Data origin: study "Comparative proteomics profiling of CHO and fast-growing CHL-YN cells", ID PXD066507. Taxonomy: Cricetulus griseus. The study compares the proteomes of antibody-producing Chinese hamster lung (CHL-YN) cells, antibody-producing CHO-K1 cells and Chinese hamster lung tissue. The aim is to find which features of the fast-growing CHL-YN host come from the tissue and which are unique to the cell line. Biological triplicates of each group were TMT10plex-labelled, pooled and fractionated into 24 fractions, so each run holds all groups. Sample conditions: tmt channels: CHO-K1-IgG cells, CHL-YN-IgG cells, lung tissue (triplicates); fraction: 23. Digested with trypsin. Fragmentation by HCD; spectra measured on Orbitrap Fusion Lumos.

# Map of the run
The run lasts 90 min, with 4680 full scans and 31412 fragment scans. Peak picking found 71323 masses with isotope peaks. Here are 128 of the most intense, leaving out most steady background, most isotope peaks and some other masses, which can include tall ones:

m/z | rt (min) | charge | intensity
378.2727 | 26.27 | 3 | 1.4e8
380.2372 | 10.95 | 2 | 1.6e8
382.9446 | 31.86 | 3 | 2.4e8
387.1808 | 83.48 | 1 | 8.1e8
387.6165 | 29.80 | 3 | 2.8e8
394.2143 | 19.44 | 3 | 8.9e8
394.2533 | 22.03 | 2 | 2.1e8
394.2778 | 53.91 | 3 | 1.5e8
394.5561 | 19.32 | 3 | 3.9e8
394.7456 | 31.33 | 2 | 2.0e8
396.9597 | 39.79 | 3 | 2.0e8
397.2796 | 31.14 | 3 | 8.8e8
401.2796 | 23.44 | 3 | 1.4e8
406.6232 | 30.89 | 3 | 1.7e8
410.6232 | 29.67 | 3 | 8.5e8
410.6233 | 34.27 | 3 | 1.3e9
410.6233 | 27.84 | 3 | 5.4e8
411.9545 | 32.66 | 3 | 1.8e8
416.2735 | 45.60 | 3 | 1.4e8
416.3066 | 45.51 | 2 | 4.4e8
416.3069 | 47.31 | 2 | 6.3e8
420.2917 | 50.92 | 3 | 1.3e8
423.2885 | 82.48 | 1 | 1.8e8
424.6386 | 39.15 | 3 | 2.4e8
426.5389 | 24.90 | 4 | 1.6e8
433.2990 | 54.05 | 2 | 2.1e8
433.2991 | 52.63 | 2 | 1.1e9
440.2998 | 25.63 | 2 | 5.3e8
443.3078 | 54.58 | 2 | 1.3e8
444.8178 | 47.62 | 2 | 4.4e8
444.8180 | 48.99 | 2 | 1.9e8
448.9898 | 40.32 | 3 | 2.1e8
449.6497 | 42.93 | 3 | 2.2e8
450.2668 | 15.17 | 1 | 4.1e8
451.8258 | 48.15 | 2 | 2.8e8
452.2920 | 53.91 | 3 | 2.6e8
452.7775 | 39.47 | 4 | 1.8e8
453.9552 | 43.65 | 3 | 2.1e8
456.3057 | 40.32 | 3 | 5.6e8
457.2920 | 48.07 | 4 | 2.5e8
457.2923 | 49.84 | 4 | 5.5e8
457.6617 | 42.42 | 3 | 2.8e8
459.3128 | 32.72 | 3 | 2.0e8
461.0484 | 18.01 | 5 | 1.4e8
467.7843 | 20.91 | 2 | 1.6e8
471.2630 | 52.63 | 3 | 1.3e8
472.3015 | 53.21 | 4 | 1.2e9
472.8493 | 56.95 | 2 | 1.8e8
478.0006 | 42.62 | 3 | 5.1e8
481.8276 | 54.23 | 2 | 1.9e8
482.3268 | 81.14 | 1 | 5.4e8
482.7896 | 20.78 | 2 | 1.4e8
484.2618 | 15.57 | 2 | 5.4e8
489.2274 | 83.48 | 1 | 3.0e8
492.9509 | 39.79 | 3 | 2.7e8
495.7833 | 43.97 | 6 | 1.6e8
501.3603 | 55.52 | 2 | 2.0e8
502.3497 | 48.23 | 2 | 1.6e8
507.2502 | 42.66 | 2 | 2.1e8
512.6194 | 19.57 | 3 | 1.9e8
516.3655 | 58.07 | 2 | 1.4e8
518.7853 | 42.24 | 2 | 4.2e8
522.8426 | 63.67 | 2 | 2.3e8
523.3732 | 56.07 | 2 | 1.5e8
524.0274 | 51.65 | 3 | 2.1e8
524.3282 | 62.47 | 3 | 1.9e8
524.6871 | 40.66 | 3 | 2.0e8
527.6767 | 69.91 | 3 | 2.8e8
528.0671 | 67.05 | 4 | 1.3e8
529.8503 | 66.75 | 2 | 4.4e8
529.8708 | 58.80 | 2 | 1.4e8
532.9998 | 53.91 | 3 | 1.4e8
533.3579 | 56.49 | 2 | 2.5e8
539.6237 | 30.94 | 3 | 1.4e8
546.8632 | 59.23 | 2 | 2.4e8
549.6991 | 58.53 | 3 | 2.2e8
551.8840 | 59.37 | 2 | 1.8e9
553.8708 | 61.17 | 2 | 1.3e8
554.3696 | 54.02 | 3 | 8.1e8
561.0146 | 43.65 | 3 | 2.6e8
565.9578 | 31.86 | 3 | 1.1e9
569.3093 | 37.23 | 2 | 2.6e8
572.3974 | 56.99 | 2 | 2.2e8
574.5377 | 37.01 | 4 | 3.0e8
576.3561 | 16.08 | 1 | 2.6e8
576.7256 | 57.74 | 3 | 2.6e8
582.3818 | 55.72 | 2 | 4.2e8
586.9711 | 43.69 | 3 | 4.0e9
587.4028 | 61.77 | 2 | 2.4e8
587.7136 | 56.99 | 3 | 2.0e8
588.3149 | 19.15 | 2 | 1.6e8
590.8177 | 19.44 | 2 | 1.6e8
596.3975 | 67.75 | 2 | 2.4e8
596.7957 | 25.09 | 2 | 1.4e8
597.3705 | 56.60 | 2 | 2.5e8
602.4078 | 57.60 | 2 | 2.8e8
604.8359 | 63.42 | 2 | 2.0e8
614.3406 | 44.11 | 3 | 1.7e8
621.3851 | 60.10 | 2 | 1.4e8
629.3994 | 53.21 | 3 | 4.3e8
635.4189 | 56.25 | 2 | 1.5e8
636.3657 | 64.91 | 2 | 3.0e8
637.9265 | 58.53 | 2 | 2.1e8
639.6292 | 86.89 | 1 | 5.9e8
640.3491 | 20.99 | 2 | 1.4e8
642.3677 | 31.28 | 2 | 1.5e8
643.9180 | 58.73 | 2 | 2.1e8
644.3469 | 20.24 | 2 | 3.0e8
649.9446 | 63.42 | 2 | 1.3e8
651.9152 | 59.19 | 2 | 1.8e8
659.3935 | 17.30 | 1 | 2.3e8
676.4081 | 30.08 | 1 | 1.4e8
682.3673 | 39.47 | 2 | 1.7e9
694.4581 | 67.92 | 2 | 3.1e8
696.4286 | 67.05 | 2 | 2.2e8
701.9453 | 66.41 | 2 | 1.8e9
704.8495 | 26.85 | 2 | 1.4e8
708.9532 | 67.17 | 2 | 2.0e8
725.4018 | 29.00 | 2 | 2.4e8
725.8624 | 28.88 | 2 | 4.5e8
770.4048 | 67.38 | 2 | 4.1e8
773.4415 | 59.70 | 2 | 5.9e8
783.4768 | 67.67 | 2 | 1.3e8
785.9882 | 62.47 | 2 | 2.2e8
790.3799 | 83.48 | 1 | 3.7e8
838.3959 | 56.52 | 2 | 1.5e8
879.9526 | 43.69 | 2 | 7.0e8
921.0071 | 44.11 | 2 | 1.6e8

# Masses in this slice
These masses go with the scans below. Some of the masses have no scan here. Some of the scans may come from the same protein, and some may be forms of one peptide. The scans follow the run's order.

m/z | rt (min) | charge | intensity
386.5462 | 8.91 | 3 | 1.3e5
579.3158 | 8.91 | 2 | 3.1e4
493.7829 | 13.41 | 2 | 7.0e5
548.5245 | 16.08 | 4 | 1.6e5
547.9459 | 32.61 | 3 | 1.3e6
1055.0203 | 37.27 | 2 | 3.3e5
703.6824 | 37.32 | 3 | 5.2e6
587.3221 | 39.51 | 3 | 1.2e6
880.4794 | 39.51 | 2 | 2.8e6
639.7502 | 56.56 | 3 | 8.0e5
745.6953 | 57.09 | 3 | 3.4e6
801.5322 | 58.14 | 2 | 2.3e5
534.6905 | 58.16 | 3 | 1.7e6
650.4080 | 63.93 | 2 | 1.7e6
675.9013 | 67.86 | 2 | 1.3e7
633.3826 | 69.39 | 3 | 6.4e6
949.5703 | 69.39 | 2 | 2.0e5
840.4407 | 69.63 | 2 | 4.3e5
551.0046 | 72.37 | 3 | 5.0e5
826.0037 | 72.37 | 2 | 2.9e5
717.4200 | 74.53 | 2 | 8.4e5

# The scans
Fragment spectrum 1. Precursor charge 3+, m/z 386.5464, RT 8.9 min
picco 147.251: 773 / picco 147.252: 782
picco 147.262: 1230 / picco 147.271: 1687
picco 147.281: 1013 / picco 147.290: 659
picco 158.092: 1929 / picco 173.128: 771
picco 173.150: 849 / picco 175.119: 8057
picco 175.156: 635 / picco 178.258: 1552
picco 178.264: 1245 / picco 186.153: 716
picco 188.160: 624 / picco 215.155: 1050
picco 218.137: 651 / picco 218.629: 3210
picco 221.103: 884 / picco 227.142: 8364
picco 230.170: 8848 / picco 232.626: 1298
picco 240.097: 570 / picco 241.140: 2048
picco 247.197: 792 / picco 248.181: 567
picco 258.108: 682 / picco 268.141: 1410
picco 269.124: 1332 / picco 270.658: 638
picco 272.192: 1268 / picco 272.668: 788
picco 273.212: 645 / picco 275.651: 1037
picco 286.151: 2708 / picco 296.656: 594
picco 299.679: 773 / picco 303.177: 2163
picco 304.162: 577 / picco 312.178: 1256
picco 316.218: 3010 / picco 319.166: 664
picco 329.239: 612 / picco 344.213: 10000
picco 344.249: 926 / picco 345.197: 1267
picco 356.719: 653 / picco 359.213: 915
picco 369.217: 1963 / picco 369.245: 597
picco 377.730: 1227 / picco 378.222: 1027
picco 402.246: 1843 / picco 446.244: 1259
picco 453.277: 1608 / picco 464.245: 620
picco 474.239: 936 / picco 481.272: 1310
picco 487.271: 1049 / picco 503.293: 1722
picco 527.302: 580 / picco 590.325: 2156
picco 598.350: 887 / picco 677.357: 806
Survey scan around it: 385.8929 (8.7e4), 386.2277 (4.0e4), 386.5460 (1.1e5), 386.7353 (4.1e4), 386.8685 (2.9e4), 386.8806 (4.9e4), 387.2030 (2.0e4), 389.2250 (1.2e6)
Peptide: [+229.1629]-NHSSTVQR 99%
Protein: Inositol 1,4,5-trisphosphate receptor (Itpr2, A0A9J7GKX5)
Fragment matches:
158.092  y1-17
175.119  y1
230.170  intact tag
232.626  b2-17^2
241.140  b2^2
275.651  b3-18^2
286.151  y2-17
303.177  y2
316.218  a1
319.166  b4-18^2
344.213  b1
402.246  y3
453.277  a2
464.245  b2-17
481.272  b2
503.293  y4
590.325  y5
677.357  y6

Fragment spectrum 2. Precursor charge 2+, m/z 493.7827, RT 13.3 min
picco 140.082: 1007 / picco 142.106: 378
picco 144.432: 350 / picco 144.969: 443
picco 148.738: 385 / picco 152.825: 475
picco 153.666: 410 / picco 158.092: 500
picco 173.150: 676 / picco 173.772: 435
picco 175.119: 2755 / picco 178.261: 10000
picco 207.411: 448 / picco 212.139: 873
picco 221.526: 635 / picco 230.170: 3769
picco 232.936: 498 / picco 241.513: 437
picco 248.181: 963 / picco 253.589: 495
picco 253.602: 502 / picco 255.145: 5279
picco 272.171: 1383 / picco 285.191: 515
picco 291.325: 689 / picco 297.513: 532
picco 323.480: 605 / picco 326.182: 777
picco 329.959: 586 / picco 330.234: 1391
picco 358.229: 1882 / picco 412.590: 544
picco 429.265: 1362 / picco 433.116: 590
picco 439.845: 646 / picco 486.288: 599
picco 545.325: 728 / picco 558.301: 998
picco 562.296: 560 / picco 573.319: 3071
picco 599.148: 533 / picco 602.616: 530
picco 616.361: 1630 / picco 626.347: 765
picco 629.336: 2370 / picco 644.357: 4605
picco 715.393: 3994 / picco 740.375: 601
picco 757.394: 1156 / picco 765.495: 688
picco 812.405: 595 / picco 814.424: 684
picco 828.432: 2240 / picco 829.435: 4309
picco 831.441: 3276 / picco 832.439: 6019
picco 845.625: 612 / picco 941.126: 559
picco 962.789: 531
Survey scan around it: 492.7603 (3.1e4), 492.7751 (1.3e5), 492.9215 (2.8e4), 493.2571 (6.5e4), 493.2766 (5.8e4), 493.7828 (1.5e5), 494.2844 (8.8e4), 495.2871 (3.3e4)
Peptide: [+229.1629]-QAGSAAPR 99%
Protein: Conserved oligomeric Golgi complex subunit 1 (Cog1, A0A8C2MH76)
Fragment matches:
158.092  y1-17
175.119  y1
230.170  intact tag
255.145  y2-17
272.171  y2
326.182  y3-17
330.234  a1
358.229  b1
429.265  b2
486.288  b3
545.325  a4
558.301  y6
573.319  b4
616.361  a5
626.347  b5-18
629.336  y7
644.357  b5
715.393  b6

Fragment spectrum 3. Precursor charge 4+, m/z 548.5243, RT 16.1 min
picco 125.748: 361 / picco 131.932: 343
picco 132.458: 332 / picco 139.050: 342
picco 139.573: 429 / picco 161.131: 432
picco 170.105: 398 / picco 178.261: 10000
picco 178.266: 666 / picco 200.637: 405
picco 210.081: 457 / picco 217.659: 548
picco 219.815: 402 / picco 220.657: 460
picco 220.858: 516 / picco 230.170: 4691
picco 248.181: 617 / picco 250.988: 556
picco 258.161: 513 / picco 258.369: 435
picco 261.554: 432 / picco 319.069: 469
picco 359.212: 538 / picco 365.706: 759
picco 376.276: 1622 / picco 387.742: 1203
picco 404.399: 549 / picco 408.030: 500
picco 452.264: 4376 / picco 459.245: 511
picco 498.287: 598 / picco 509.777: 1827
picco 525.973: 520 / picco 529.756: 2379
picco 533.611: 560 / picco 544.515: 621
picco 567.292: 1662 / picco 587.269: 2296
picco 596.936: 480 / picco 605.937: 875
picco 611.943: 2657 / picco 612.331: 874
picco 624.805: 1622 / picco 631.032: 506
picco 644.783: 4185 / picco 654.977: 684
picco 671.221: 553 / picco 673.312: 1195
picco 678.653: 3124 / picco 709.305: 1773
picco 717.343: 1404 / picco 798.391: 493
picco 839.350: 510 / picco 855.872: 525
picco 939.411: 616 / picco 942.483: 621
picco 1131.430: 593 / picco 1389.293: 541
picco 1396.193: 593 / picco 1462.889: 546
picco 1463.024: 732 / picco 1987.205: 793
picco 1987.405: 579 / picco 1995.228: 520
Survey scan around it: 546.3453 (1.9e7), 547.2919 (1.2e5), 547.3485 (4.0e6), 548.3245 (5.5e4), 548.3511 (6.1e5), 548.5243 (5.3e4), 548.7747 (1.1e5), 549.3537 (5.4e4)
Peptide: [+229.1629]-ERNEGQDDDEQNRK[+229.1629] 99%
Protein: Palmdelphin (Palmd, A0A8C2MWF2)
Fragment matches:
230.170  intact tag
258.161  b2^2
359.212  b1
376.276  y1
387.742  y4^2
452.264  y5^2
498.287  b2-17
509.777  y6^2
529.756  b7^2
567.292  y7^2
587.269  b8^2
605.937  b13^3
612.331  b3-17
624.805  y8^2
644.783  b9^2
709.305  b10^2
717.343  y10^2
798.391  b5-17

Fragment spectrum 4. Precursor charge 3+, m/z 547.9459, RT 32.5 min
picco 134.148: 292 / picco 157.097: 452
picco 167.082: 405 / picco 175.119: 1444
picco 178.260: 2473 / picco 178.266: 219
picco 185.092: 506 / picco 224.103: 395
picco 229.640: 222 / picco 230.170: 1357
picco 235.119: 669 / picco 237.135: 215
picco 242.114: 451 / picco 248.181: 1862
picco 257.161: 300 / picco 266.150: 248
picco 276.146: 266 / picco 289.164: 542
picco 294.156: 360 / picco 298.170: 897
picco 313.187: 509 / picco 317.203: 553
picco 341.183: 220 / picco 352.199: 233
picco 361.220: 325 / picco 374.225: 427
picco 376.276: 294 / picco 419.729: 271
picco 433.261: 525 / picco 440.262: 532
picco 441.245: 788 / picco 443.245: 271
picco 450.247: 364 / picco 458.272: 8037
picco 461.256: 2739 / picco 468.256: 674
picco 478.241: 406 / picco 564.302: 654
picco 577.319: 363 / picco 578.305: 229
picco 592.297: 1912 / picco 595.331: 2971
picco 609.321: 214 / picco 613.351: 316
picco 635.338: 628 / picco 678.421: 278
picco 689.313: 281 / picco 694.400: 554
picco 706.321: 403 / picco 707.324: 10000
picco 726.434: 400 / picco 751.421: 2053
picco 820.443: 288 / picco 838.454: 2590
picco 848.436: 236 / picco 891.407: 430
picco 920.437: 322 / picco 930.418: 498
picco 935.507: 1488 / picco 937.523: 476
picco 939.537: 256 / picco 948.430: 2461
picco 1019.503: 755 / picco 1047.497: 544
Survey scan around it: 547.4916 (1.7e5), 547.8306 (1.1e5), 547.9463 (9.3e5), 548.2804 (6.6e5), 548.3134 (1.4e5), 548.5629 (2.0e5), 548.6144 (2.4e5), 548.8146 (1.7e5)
Peptide: [+229.1629]-SGSMDPSGVHPSVR 99%
Protein: KH domain-containing, RNA-binding, signal transduction-associated protein 1 (Khdrbs1, G3H953)
Fragment matches:
157.097  internal GV
167.082  internal PS-18
175.119  y1
185.092  internal PS
224.103  internal PSG-18
229.640  y4^2
230.170  intact tag
235.119  internal HP
237.135  internal VH
242.114  internal PSG
257.161  y2-17
289.164  y5-18^2
294.156  internal GVH
298.170  y5^2
317.203  b1
341.183  internal PSGV
361.220  y3
374.225  b2
419.729  y8^2
433.261  a3
440.262  y4-18
441.245  y4-17
443.245  b3-18
458.272  y4
461.256  b3
468.256  y9^2
478.241  internal PSGVH
564.302  a4
577.319  y5-18
578.305  y5-17
592.297  b4
595.331  y5
689.313  b5-18
694.400  y6
707.324  b5
751.421  y7
820.443  y8-18
838.454  y8
891.407  b7
920.437  a8
930.418  b8-18
935.507  y9
948.430  b8
1019.503  a9
1047.497  b9

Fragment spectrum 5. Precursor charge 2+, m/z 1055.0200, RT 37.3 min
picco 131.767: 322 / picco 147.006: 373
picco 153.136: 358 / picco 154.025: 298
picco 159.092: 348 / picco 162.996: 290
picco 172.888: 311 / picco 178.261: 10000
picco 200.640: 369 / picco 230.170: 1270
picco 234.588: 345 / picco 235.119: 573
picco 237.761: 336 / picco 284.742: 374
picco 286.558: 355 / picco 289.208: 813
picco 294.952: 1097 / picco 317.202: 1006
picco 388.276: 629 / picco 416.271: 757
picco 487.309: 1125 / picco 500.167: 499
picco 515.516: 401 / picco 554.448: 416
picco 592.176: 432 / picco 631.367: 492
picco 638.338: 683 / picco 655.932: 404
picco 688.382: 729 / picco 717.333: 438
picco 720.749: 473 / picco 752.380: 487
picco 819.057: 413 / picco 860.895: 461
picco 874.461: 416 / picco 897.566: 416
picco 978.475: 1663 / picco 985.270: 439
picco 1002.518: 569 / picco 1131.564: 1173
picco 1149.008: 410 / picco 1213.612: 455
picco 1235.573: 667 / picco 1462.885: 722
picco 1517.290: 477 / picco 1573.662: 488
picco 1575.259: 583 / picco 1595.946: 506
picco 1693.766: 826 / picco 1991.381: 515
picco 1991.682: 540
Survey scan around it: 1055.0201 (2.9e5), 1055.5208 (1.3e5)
Peptide: [+229.1629]-SVASGGWQEPENPHTQR 99%
Protein: Dynactin subunit 4 (Dctn4, A0A8C2LBV3)
Fragment matches:
159.092  imm W
230.170  intact tag
289.208  a1
317.202  b1
388.276  a2
416.271  b2
487.309  b3
631.367  b5
638.338  y5
688.382  b6
752.380  y6
874.461  b7
978.475  y8
1002.518  b8
1131.564  b9
1235.573  y10
1693.766  y15

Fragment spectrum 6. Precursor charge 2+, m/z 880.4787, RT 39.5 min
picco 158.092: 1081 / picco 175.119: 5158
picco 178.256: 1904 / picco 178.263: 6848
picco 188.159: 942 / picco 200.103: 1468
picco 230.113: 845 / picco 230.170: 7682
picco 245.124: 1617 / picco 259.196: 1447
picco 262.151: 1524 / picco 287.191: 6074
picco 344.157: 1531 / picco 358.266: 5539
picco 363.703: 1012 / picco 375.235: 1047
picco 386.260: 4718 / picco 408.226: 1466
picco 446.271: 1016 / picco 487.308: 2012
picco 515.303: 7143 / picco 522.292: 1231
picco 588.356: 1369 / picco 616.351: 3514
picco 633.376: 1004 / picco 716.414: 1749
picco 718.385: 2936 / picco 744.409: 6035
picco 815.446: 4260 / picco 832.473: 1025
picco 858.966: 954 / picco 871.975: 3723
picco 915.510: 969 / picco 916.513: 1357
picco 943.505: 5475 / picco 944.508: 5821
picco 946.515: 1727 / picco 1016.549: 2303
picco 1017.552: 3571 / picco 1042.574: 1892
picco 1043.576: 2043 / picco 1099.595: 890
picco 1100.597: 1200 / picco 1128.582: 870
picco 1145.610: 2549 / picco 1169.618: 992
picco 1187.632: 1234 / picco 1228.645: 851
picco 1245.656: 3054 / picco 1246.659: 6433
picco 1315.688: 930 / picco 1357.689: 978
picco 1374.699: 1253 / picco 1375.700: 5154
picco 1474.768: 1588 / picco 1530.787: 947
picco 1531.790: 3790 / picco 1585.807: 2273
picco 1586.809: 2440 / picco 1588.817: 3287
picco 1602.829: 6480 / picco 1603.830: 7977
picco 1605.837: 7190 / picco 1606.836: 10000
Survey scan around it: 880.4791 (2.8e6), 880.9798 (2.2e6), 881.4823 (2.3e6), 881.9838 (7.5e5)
Peptide: [+229.1629]-GVETQAQVGSQALSR 99%
Protein: Conserved oligomeric Golgi complex subunit 1 (Cog1, A0A8C2MH76)
Fragment matches:
158.092  y1-17
175.119  y1
200.103  internal QA
230.113  internal TQ
230.170  intact tag
245.124  y2-17
259.196  a1
262.151  y2
287.191  b1
344.157  internal GSQA
358.266  a2
375.235  y3
386.260  b2
446.271  y4
487.308  a3
515.303  b3
588.356  a4
616.351  b4
716.414  a5
718.385  y7
744.409  b5
815.446  b6
915.510  a7
943.505  b7
944.508  b7 M+1
1016.549  y10
1042.574  b8
1043.576  b8 M+1
1099.595  b9
1100.597  b9 M+1
1245.656  y12
1374.699  y13

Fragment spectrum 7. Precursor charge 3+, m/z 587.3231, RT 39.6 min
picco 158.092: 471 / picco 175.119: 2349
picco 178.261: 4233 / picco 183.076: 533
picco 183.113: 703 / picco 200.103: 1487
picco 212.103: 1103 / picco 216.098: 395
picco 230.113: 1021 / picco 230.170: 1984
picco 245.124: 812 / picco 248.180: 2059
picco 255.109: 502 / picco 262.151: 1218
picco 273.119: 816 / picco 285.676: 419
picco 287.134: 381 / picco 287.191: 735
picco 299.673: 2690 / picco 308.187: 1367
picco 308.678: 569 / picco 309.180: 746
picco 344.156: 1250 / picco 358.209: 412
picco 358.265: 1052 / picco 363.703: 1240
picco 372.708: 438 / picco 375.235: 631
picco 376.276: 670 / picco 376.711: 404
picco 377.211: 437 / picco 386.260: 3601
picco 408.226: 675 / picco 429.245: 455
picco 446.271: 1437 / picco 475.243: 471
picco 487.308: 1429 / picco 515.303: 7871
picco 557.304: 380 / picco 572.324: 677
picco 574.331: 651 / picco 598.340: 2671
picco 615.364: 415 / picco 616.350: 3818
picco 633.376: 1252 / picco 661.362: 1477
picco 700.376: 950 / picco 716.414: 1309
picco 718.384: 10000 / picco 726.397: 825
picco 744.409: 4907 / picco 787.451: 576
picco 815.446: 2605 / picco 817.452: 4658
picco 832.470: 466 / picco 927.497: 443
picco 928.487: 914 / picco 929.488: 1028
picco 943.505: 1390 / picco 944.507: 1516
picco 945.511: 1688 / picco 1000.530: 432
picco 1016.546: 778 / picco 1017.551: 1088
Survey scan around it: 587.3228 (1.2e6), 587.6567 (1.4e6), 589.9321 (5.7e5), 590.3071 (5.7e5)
The same neutral mass as scan 6, in a different charge state and at about the same time. Recurring here: that scan's b6, b7, y1, y2, y3, y4, y7 and y10.
Peptide: [+229.1629]-GVETQAQVGSQALSR 99%
Protein: Conserved oligomeric Golgi complex subunit 1 (Cog1, A0A8C2MH76)
Fragment matches:
158.092  y1-17
175.119  y1
200.103  internal QA
212.103  internal TQ-18
216.098  internal SQ
230.113  internal TQ
230.170  intact tag
245.124  y2-17
255.109  internal GSQ-18
262.151  y2
273.119  internal GSQ
287.134  internal SQA
287.191  b1
344.156  internal GSQA
358.209  y3-17
358.265  a2
375.235  y3
386.260  b2
429.245  y4-17
446.271  y4
487.308  a3
515.303  b3
557.304  y5-17
574.331  y5
598.340  b4-18
616.350  b4
661.362  y6
700.376  y7-18
716.414  a5
718.384  y7
726.397  b5-18
744.409  b5
787.451  a6
815.446  b6
817.452  y8
927.497  y9-18
928.487  y9-17
929.488  y9-17 M+1
943.505  b7
944.507  b7 M+1
945.511  y9
1016.546  y10

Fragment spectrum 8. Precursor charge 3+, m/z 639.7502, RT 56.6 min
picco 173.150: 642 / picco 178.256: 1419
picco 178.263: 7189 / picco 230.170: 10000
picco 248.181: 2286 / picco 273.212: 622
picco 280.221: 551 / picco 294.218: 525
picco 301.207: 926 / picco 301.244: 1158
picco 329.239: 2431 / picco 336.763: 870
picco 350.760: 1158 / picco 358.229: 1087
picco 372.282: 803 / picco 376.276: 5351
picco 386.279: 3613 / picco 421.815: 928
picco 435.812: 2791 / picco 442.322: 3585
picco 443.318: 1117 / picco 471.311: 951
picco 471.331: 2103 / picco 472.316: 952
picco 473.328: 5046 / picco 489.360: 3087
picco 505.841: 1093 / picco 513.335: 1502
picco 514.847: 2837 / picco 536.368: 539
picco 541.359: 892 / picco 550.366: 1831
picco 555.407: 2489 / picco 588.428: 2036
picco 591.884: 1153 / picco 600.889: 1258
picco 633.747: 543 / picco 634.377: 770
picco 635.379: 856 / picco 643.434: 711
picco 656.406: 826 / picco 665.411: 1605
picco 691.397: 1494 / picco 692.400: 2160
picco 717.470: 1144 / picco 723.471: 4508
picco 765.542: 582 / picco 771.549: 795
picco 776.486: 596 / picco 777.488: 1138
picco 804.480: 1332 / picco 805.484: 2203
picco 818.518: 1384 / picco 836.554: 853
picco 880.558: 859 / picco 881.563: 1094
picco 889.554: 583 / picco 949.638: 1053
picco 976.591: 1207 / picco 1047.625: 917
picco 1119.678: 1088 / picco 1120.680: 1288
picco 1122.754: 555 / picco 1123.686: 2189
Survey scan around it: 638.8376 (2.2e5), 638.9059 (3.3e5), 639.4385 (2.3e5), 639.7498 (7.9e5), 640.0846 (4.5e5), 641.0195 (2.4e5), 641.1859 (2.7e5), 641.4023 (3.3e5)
Peptide: [+229.1629]-K[+229.1629]LAVASATEVLK[+229.1629] 99%
Protein: DnaJ homolog subfamily C member 13 isoform X2 (Dnajc13, A0A9J7K856)
Fragment matches:
230.170  intact tag
294.218  b1^2
350.760  b2^2
376.276  y1
386.279  b3^2
435.812  b4^2
471.331  b5^2
489.360  y2
505.841  b6-18^2
514.847  b6^2
541.359  b7-18^2
550.366  b7^2
588.428  y3
591.884  b8-18^2
600.889  b8^2
633.747  parent-18^3
656.406  b9-18^2
665.411  b9^2
717.470  y4
771.549  b3
818.518  y5
889.554  y6
976.591  y7
1047.625  y8
Probably mixed in: [+229.1629]-AGLYGLPK[+229.1629] (2+), giving b2 358.229, b3 471.311, y2 473.328, b4 634.377, y4 643.434, b5 691.397, b6 804.480

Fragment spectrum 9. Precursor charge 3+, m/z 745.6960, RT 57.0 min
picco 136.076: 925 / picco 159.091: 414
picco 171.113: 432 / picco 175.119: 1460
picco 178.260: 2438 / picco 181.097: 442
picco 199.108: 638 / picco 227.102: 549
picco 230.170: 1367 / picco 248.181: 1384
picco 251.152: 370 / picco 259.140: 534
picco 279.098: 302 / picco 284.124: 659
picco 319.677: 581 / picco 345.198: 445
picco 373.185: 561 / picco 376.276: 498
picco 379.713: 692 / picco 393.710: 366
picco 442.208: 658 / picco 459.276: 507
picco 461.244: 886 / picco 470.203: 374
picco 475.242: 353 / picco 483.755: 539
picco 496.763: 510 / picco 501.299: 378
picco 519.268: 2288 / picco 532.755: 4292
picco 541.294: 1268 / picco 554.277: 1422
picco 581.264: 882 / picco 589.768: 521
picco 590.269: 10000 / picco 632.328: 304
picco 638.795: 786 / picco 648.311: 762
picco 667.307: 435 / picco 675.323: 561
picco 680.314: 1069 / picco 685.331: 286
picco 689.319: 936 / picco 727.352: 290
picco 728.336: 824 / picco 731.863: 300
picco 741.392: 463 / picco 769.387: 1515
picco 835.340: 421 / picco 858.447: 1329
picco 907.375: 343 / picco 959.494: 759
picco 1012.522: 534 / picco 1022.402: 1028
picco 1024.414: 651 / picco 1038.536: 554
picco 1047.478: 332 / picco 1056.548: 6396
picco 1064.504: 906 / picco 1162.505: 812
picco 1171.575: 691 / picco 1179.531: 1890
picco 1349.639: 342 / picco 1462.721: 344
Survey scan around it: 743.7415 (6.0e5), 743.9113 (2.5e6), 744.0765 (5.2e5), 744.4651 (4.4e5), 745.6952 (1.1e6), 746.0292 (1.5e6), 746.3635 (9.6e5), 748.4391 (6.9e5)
Peptide: [+229.1629]-DRGPMYDDPTLPEGWTR 99%
Protein: Methyl-CpG-binding protein 2 (A0A8C2MGK3)
Fragment matches:
136.076  imm Y
159.091  imm W
171.113  internal PT-28
175.119  y1
181.097  internal PT-18
199.108  internal PT
227.102  internal PE
230.170  intact tag
251.152  b2^2
259.140  y2-17
279.098  internal YD
284.124  internal PEG
319.677  b4-17^2
345.198  b1
373.185  y6^2
393.710  b5^2
470.203  internal PEGW
475.242  b6^2
501.299  b2
519.268  y4
532.755  b7^2
541.294  b3-17
581.264  b8-18^2
590.269  b8^2
638.795  b9^2
648.311  y5
680.314  b10-18^2
689.319  b10^2
727.352  y6-18
728.336  y6-17
769.387  b5-17
858.447  y7
959.494  y8
1038.536  y9-18
1047.478  b7-17
1056.548  y9
1064.504  b7
1162.505  b8-17
1171.575  y10
1179.531  b8

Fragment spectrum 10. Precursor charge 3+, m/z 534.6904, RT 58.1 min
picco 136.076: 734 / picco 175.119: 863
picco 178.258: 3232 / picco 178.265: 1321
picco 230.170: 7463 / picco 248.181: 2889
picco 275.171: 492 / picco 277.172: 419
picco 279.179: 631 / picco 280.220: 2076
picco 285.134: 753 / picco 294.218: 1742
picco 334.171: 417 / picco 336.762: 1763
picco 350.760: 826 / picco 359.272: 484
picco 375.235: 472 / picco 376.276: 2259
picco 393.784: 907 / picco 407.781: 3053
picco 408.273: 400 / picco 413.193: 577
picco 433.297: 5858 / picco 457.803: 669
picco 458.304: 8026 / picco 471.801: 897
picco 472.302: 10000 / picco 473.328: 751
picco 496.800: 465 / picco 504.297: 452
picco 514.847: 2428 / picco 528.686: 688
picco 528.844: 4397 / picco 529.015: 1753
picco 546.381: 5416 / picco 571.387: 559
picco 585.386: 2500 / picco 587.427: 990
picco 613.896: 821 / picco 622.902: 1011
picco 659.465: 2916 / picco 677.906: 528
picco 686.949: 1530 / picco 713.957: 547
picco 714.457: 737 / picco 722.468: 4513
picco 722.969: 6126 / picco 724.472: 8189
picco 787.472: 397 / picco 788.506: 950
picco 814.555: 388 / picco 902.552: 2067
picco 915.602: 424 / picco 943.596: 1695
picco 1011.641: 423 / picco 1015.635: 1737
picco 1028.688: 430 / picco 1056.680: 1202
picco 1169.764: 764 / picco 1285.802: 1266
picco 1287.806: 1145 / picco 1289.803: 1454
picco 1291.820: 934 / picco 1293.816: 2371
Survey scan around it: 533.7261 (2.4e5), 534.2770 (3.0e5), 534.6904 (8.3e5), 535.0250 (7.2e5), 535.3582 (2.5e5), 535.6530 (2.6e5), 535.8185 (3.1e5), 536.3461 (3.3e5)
Peptide: [+229.1629]-K[+229.1629]LNELLGK[+229.1629] 99%
Protein: Small integral membrane protein 12 (Smim12, A0A9J7FEC7)
Fragment matches:
230.170  intact tag
294.218  b1^2
350.760  b2^2
376.276  y1
407.781  b3^2
433.297  y2
472.302  b4^2
528.686  parent-18^3
528.844  b5^2
529.015  parent-17^3
546.381  y3
585.386  b6^2
587.427  b1
613.896  b7^2
659.465  y4
788.506  y5
814.555  b3
902.552  y6
915.602  a4
943.596  b4
1015.635  y7
1028.688  a5
1056.680  b5
1169.764  b6

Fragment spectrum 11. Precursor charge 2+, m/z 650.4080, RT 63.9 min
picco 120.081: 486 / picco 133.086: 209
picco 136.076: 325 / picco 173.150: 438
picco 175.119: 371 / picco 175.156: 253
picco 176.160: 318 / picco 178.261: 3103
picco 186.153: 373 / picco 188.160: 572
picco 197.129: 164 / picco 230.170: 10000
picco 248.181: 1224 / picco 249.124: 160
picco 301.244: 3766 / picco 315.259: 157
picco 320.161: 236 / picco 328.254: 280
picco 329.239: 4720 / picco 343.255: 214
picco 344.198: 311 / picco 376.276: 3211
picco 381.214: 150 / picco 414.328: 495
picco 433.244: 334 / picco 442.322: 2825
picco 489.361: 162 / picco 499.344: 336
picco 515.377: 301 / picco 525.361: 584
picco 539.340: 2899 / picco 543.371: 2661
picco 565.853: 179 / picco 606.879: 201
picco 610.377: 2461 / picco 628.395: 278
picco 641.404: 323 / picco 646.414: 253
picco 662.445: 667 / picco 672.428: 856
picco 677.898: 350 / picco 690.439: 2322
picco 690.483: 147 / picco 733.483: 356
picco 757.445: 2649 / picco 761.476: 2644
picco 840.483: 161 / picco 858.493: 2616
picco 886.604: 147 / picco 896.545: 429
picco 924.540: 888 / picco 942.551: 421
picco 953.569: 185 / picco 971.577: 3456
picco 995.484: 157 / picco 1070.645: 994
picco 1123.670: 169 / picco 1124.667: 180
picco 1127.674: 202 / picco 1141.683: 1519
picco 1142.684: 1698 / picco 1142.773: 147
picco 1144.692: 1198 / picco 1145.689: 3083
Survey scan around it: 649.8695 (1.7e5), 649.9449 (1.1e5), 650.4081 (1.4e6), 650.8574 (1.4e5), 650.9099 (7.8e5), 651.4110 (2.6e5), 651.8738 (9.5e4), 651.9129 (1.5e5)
Peptide: [+229.1629]-VLTFAYK[+229.1629] 99%
Protein: Tripeptidyl-peptidase 2 (Tpp2, A0A8C2M662)
Fragment matches:
120.081  imm F
136.076  imm Y
230.170  intact tag
249.124  internal TF
301.244  a1
320.161  internal TFA
329.239  b1
376.276  y1
414.328  a2
433.244  internal LTFA
442.322  b2
515.377  a3
525.361  b3-18
539.340  y2
543.371  b3
610.377  y3
641.404  parent-18^2
662.445  a4
672.428  b4-18
690.439  b4
733.483  a5
757.445  y4
761.476  b5
840.483  y5-18
858.493  y5
896.545  a6
924.540  b6
953.569  y6-18
971.577  y6

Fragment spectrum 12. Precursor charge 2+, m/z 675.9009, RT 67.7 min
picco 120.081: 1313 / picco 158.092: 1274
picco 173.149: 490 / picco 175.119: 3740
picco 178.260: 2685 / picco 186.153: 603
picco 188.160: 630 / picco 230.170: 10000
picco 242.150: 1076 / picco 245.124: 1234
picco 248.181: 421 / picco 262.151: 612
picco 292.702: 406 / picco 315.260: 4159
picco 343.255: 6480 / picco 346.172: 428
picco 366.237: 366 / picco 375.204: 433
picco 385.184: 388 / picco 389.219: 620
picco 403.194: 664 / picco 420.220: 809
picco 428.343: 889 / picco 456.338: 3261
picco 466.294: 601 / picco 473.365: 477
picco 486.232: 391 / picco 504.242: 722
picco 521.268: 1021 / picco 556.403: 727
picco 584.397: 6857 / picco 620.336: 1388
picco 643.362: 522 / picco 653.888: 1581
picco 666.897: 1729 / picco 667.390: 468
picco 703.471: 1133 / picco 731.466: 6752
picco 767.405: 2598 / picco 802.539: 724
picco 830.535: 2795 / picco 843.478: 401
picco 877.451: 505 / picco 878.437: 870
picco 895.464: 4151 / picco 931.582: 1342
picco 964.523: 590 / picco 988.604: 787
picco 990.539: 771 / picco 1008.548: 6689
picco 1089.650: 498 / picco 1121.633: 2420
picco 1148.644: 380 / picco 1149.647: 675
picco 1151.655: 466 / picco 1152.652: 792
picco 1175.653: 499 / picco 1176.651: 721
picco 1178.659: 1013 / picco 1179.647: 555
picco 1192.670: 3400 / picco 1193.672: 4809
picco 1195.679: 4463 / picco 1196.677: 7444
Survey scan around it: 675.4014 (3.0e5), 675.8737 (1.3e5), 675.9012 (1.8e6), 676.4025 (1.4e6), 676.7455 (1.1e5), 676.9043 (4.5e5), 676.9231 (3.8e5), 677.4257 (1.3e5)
Peptide: [+229.1629]-LLQFVTGTSR 99%
Protein: E3 ubiquitin-protein ligase (A0A8C2N3Q8)
Fragment matches:
120.081  imm F
158.092  y1-17
175.119  y1
230.170  intact tag
242.150  internal LQ
245.124  y2-17
262.151  y2
315.260  a1
343.255  b1
346.172  y3-17
375.204  y7-18^2
389.219  internal LQF
403.194  y4-17
420.220  y4
428.343  a2
456.338  b2
504.242  y5-17
521.268  y5
556.403  a3
584.397  b3
620.336  y6
666.897  parent-18^2
667.390  parent-17^2
703.471  a4
731.466  b4
767.405  y7
802.539  a5
830.535  b5
877.451  y8-18
878.437  y8-17
895.464  y8
931.582  b6
988.604  b7
990.539  y9-18
1008.548  y9
1089.650  b8

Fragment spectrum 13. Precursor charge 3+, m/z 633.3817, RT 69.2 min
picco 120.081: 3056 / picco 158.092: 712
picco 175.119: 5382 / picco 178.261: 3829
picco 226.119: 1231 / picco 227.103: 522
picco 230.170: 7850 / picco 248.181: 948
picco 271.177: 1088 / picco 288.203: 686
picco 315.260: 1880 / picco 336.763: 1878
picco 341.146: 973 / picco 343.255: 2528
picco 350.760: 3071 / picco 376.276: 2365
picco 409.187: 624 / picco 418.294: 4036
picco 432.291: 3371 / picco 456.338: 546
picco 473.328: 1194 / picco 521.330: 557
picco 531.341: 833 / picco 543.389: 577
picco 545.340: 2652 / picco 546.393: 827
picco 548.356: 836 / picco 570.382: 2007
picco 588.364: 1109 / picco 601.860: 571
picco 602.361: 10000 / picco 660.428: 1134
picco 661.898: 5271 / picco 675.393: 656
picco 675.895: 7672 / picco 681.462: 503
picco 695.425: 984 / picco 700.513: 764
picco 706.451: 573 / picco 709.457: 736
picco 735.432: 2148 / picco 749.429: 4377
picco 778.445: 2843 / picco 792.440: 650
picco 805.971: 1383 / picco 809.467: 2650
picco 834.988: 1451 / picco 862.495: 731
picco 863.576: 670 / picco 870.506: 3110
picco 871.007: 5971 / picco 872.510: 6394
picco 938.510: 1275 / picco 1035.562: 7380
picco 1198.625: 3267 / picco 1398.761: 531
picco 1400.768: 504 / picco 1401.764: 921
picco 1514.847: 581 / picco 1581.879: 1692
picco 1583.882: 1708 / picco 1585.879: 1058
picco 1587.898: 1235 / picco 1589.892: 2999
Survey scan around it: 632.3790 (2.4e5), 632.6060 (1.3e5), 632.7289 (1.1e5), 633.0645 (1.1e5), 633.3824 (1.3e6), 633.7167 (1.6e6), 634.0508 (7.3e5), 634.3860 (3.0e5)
Peptide: [+229.1629]-IK[+229.1629]YPENFFLLR 99%
Protein: Serine/threonine-protein phosphatase (Ppp1ca, A0A8C2LGY1)
Fragment matches:
120.081  imm F
158.092  y1-17
175.119  y1
227.103  internal PE
230.170  intact tag
271.177  y2-17
288.203  y2
315.260  a1
341.146  internal PEN
343.255  b1
350.760  b2^2
409.187  internal NFF
432.291  b3^2
521.330  internal K[+229.1629]Y
545.340  b5^2
548.356  y4
602.361  b6^2
675.895  b7^2
695.425  y5
700.513  b2
749.429  b8^2
778.445  y10^2
792.440  y6-17
805.971  b9^2
809.467  y6
863.576  b3
938.510  y7
1035.562  y8
1198.625  y9

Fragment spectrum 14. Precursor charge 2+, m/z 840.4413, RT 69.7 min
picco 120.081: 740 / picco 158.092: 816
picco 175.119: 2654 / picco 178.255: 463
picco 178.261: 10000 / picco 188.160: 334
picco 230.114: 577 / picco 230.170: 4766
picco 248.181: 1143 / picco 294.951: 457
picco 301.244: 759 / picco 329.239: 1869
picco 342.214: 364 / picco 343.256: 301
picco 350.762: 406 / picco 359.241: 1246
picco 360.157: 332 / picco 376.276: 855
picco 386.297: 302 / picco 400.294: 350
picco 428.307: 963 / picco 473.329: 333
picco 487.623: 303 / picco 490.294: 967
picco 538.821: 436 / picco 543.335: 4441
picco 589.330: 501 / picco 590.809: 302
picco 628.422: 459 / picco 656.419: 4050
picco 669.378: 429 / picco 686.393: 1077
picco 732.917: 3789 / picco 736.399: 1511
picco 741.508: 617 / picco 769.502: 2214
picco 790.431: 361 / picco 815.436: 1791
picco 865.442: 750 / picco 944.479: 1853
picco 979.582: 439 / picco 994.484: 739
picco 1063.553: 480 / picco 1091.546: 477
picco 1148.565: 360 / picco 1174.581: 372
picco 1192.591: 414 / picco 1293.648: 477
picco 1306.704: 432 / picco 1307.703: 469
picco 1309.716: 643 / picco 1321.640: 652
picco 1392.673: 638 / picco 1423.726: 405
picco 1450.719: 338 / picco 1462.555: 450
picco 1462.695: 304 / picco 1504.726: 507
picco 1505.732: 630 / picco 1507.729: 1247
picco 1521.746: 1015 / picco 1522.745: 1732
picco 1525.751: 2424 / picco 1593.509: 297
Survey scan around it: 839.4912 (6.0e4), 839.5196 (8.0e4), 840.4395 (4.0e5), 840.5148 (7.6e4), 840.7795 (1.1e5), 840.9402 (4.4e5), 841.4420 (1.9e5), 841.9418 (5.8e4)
Peptide: [+229.1629]-DLK[+100.0160]EEFTEALR 90%
Protein: Tripeptidyl-peptidase 2 (Tpp2, A0A8C2M662)
Fragment matches:
120.081  imm F
158.092  y1-17
175.119  y1
230.170  intact tag
342.214  y3-17
359.241  y3
589.330  y5
686.393  b3
736.399  y6
815.436  b4
865.442  y7
944.479  b5
994.484  y8
1063.553  a6
1091.546  b6
1174.581  b7-18
1192.591  b7
1293.648  a8
1321.640  b8
1392.673  b9

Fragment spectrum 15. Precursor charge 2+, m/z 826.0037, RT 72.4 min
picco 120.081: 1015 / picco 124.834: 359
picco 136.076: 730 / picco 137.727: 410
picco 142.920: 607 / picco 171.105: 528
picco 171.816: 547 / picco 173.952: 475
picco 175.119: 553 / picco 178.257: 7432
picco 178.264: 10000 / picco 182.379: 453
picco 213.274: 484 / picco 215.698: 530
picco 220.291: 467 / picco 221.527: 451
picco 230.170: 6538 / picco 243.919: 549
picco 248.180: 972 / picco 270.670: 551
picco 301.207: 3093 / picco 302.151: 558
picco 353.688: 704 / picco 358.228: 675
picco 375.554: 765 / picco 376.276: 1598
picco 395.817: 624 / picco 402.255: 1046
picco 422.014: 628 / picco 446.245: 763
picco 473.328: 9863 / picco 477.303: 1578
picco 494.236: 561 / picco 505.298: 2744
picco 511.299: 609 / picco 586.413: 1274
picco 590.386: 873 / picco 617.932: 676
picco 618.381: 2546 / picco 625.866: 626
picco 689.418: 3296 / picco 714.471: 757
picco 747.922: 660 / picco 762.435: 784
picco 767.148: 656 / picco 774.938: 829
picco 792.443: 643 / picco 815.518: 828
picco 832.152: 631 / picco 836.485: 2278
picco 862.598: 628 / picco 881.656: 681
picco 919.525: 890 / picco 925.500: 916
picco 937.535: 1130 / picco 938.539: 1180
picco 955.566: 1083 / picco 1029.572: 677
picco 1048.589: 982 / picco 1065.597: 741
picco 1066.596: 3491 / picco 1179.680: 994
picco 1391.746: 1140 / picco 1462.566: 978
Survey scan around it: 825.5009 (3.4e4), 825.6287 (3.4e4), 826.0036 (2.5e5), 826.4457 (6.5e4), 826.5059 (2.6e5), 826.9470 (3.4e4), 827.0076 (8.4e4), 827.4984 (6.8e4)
Peptide: [+229.1629]-AGFLAFTQLPK[+229.1629] 99%
Protein: DnaJ homolog subfamily C member 13 isoform X2 (Dnajc13, A0A9J7K856)
Fragment matches:
120.081  imm F
230.170  intact tag
301.207  b1
358.228  b2
376.276  y1
473.328  y2
477.303  a3
505.298  b3
586.413  y3
590.386  a4
618.381  b4
689.418  b5
714.471  y4
815.518  y5
836.485  b6
919.525  b7-18
937.535  b7
938.539  b7 M+1
1065.597  b8

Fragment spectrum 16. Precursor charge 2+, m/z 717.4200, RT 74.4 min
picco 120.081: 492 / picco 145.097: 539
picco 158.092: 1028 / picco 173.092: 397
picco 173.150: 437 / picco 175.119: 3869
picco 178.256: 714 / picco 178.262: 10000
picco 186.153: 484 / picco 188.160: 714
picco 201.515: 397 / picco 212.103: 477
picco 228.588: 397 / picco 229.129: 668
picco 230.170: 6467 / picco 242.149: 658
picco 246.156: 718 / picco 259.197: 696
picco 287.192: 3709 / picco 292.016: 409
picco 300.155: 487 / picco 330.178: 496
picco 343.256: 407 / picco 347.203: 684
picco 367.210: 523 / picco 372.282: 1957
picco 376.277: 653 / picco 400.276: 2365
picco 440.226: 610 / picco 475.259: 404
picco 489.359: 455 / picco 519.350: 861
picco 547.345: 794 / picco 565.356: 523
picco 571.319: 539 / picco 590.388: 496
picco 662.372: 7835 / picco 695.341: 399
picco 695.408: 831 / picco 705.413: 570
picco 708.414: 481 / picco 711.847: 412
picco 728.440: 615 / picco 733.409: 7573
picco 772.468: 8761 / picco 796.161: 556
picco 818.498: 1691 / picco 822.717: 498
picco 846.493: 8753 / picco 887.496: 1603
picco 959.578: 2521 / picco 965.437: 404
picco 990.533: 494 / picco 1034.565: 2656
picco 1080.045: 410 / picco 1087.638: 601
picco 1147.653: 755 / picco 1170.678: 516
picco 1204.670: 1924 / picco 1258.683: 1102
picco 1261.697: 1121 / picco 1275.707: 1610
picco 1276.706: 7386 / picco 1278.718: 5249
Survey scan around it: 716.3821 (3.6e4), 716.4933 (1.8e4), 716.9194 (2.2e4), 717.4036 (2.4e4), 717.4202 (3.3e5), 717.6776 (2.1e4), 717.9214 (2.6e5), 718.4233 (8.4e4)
Peptide: [+229.1629]-GIFDALLQTAR 99%
Protein: Solute carrier family 25 member 35 (Slc25a35, G3GY50)
Fragment matches:
120.081  imm F
145.097  internal TA-28
158.092  y1-17
173.092  internal TA
175.119  y1
229.129  y2-17
230.170  intact tag
242.149  internal LQ
246.156  y2
259.197  a1
287.192  b1
300.155  internal DAL
330.178  y3-17
347.203  y3
372.282  a2
400.276  b2
475.259  y4
519.350  a3
547.345  b3
571.319  y5-17
662.372  b4
705.413  a5
708.414  parent-18^2
733.409  b5
772.468  y7
818.498  a6
846.493  b6
887.496  y8
959.578  b7
1034.565  y9
1087.638  b8
1147.653  y10
1170.678  b9-18

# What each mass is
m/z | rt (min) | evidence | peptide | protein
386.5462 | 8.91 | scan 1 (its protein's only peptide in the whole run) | [+229.1629]-NHSSTVQR | Itpr2 (rests on one peptide)
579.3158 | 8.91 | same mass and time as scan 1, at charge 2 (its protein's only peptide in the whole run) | [+229.1629]-NHSSTVQR | Itpr2 (rests on one peptide)
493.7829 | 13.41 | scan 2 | [+229.1629]-QAGSAAPR | Cog1
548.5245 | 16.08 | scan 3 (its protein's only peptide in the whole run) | [+229.1629]-ERNEGQDDDEQNRK[+229.1629] | Palmd (rests on one peptide)
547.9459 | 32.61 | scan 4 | [+229.1629]-SGSMDPSGVHPSVR | Khdrbs1
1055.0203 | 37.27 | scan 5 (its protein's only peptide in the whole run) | [+229.1629]-SVASGGWQEPENPHTQR | Dctn4 (rests on one peptide)
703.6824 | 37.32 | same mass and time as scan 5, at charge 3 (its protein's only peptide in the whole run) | [+229.1629]-SVASGGWQEPENPHTQR | Dctn4 (rests on one peptide)
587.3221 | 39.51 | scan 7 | [+229.1629]-GVETQAQVGSQALSR | Cog1
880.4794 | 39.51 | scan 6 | [+229.1629]-GVETQAQVGSQALSR | Cog1
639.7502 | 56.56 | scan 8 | [+229.1629]-K[+229.1629]LAVASATEVLK[+229.1629] | Dnajc13
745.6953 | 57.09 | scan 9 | [+229.1629]-DRGPMYDDPTLPEGWTR | Methyl-CpG-binding protein 2 (A0A8C2MGK3)
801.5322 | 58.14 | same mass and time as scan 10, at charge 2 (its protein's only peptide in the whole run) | [+229.1629]-K[+229.1629]LNELLGK[+229.1629] | Smim12 (rests on one peptide)
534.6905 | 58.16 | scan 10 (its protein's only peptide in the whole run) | [+229.1629]-K[+229.1629]LNELLGK[+229.1629] | Smim12 (rests on one peptide)
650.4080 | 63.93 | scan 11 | [+229.1629]-VLTFAYK[+229.1629] | Tpp2
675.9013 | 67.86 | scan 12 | [+229.1629]-LLQFVTGTSR | E3 ubiquitin-protein ligase (A0A8C2N3Q8)
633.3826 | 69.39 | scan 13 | [+229.1629]-IK[+229.1629]YPENFFLLR | Ppp1ca
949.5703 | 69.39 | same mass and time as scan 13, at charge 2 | [+229.1629]-IK[+229.1629]YPENFFLLR | Ppp1ca
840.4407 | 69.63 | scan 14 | [+229.1629]-DLK[+100.0160]EEFTEALR | Tpp2
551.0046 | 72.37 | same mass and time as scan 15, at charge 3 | [+229.1629]-AGFLAFTQLPK[+229.1629] | Dnajc13
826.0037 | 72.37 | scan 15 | [+229.1629]-AGFLAFTQLPK[+229.1629] | Dnajc13
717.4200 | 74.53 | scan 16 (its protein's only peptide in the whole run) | [+229.1629]-GIFDALLQTAR | Slc25a35 (rests on one peptide)

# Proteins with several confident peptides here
- Scans 2, 6 and 7: 2 peptides of Conserved oligomeric Golgi complex subunit 1 (Cog1, A0A8C2MH76). These scans cover residues 92-99 and 928-942 of its 979 residues.
- Scans 8 and 15: 2 peptides of DnaJ homolog subfamily C member 13 isoform X2 (Dnajc13, A0A9J7K856). These scans cover residues 458-468 and 1638-1649 of its 2261 residues.
- Scans 11 and 14: 2 peptides of Tripeptidyl-peptidase 2 (Tpp2, A0A8C2M662). These scans cover residues 1029-1039 and 1194-1200 of its 1262 residues.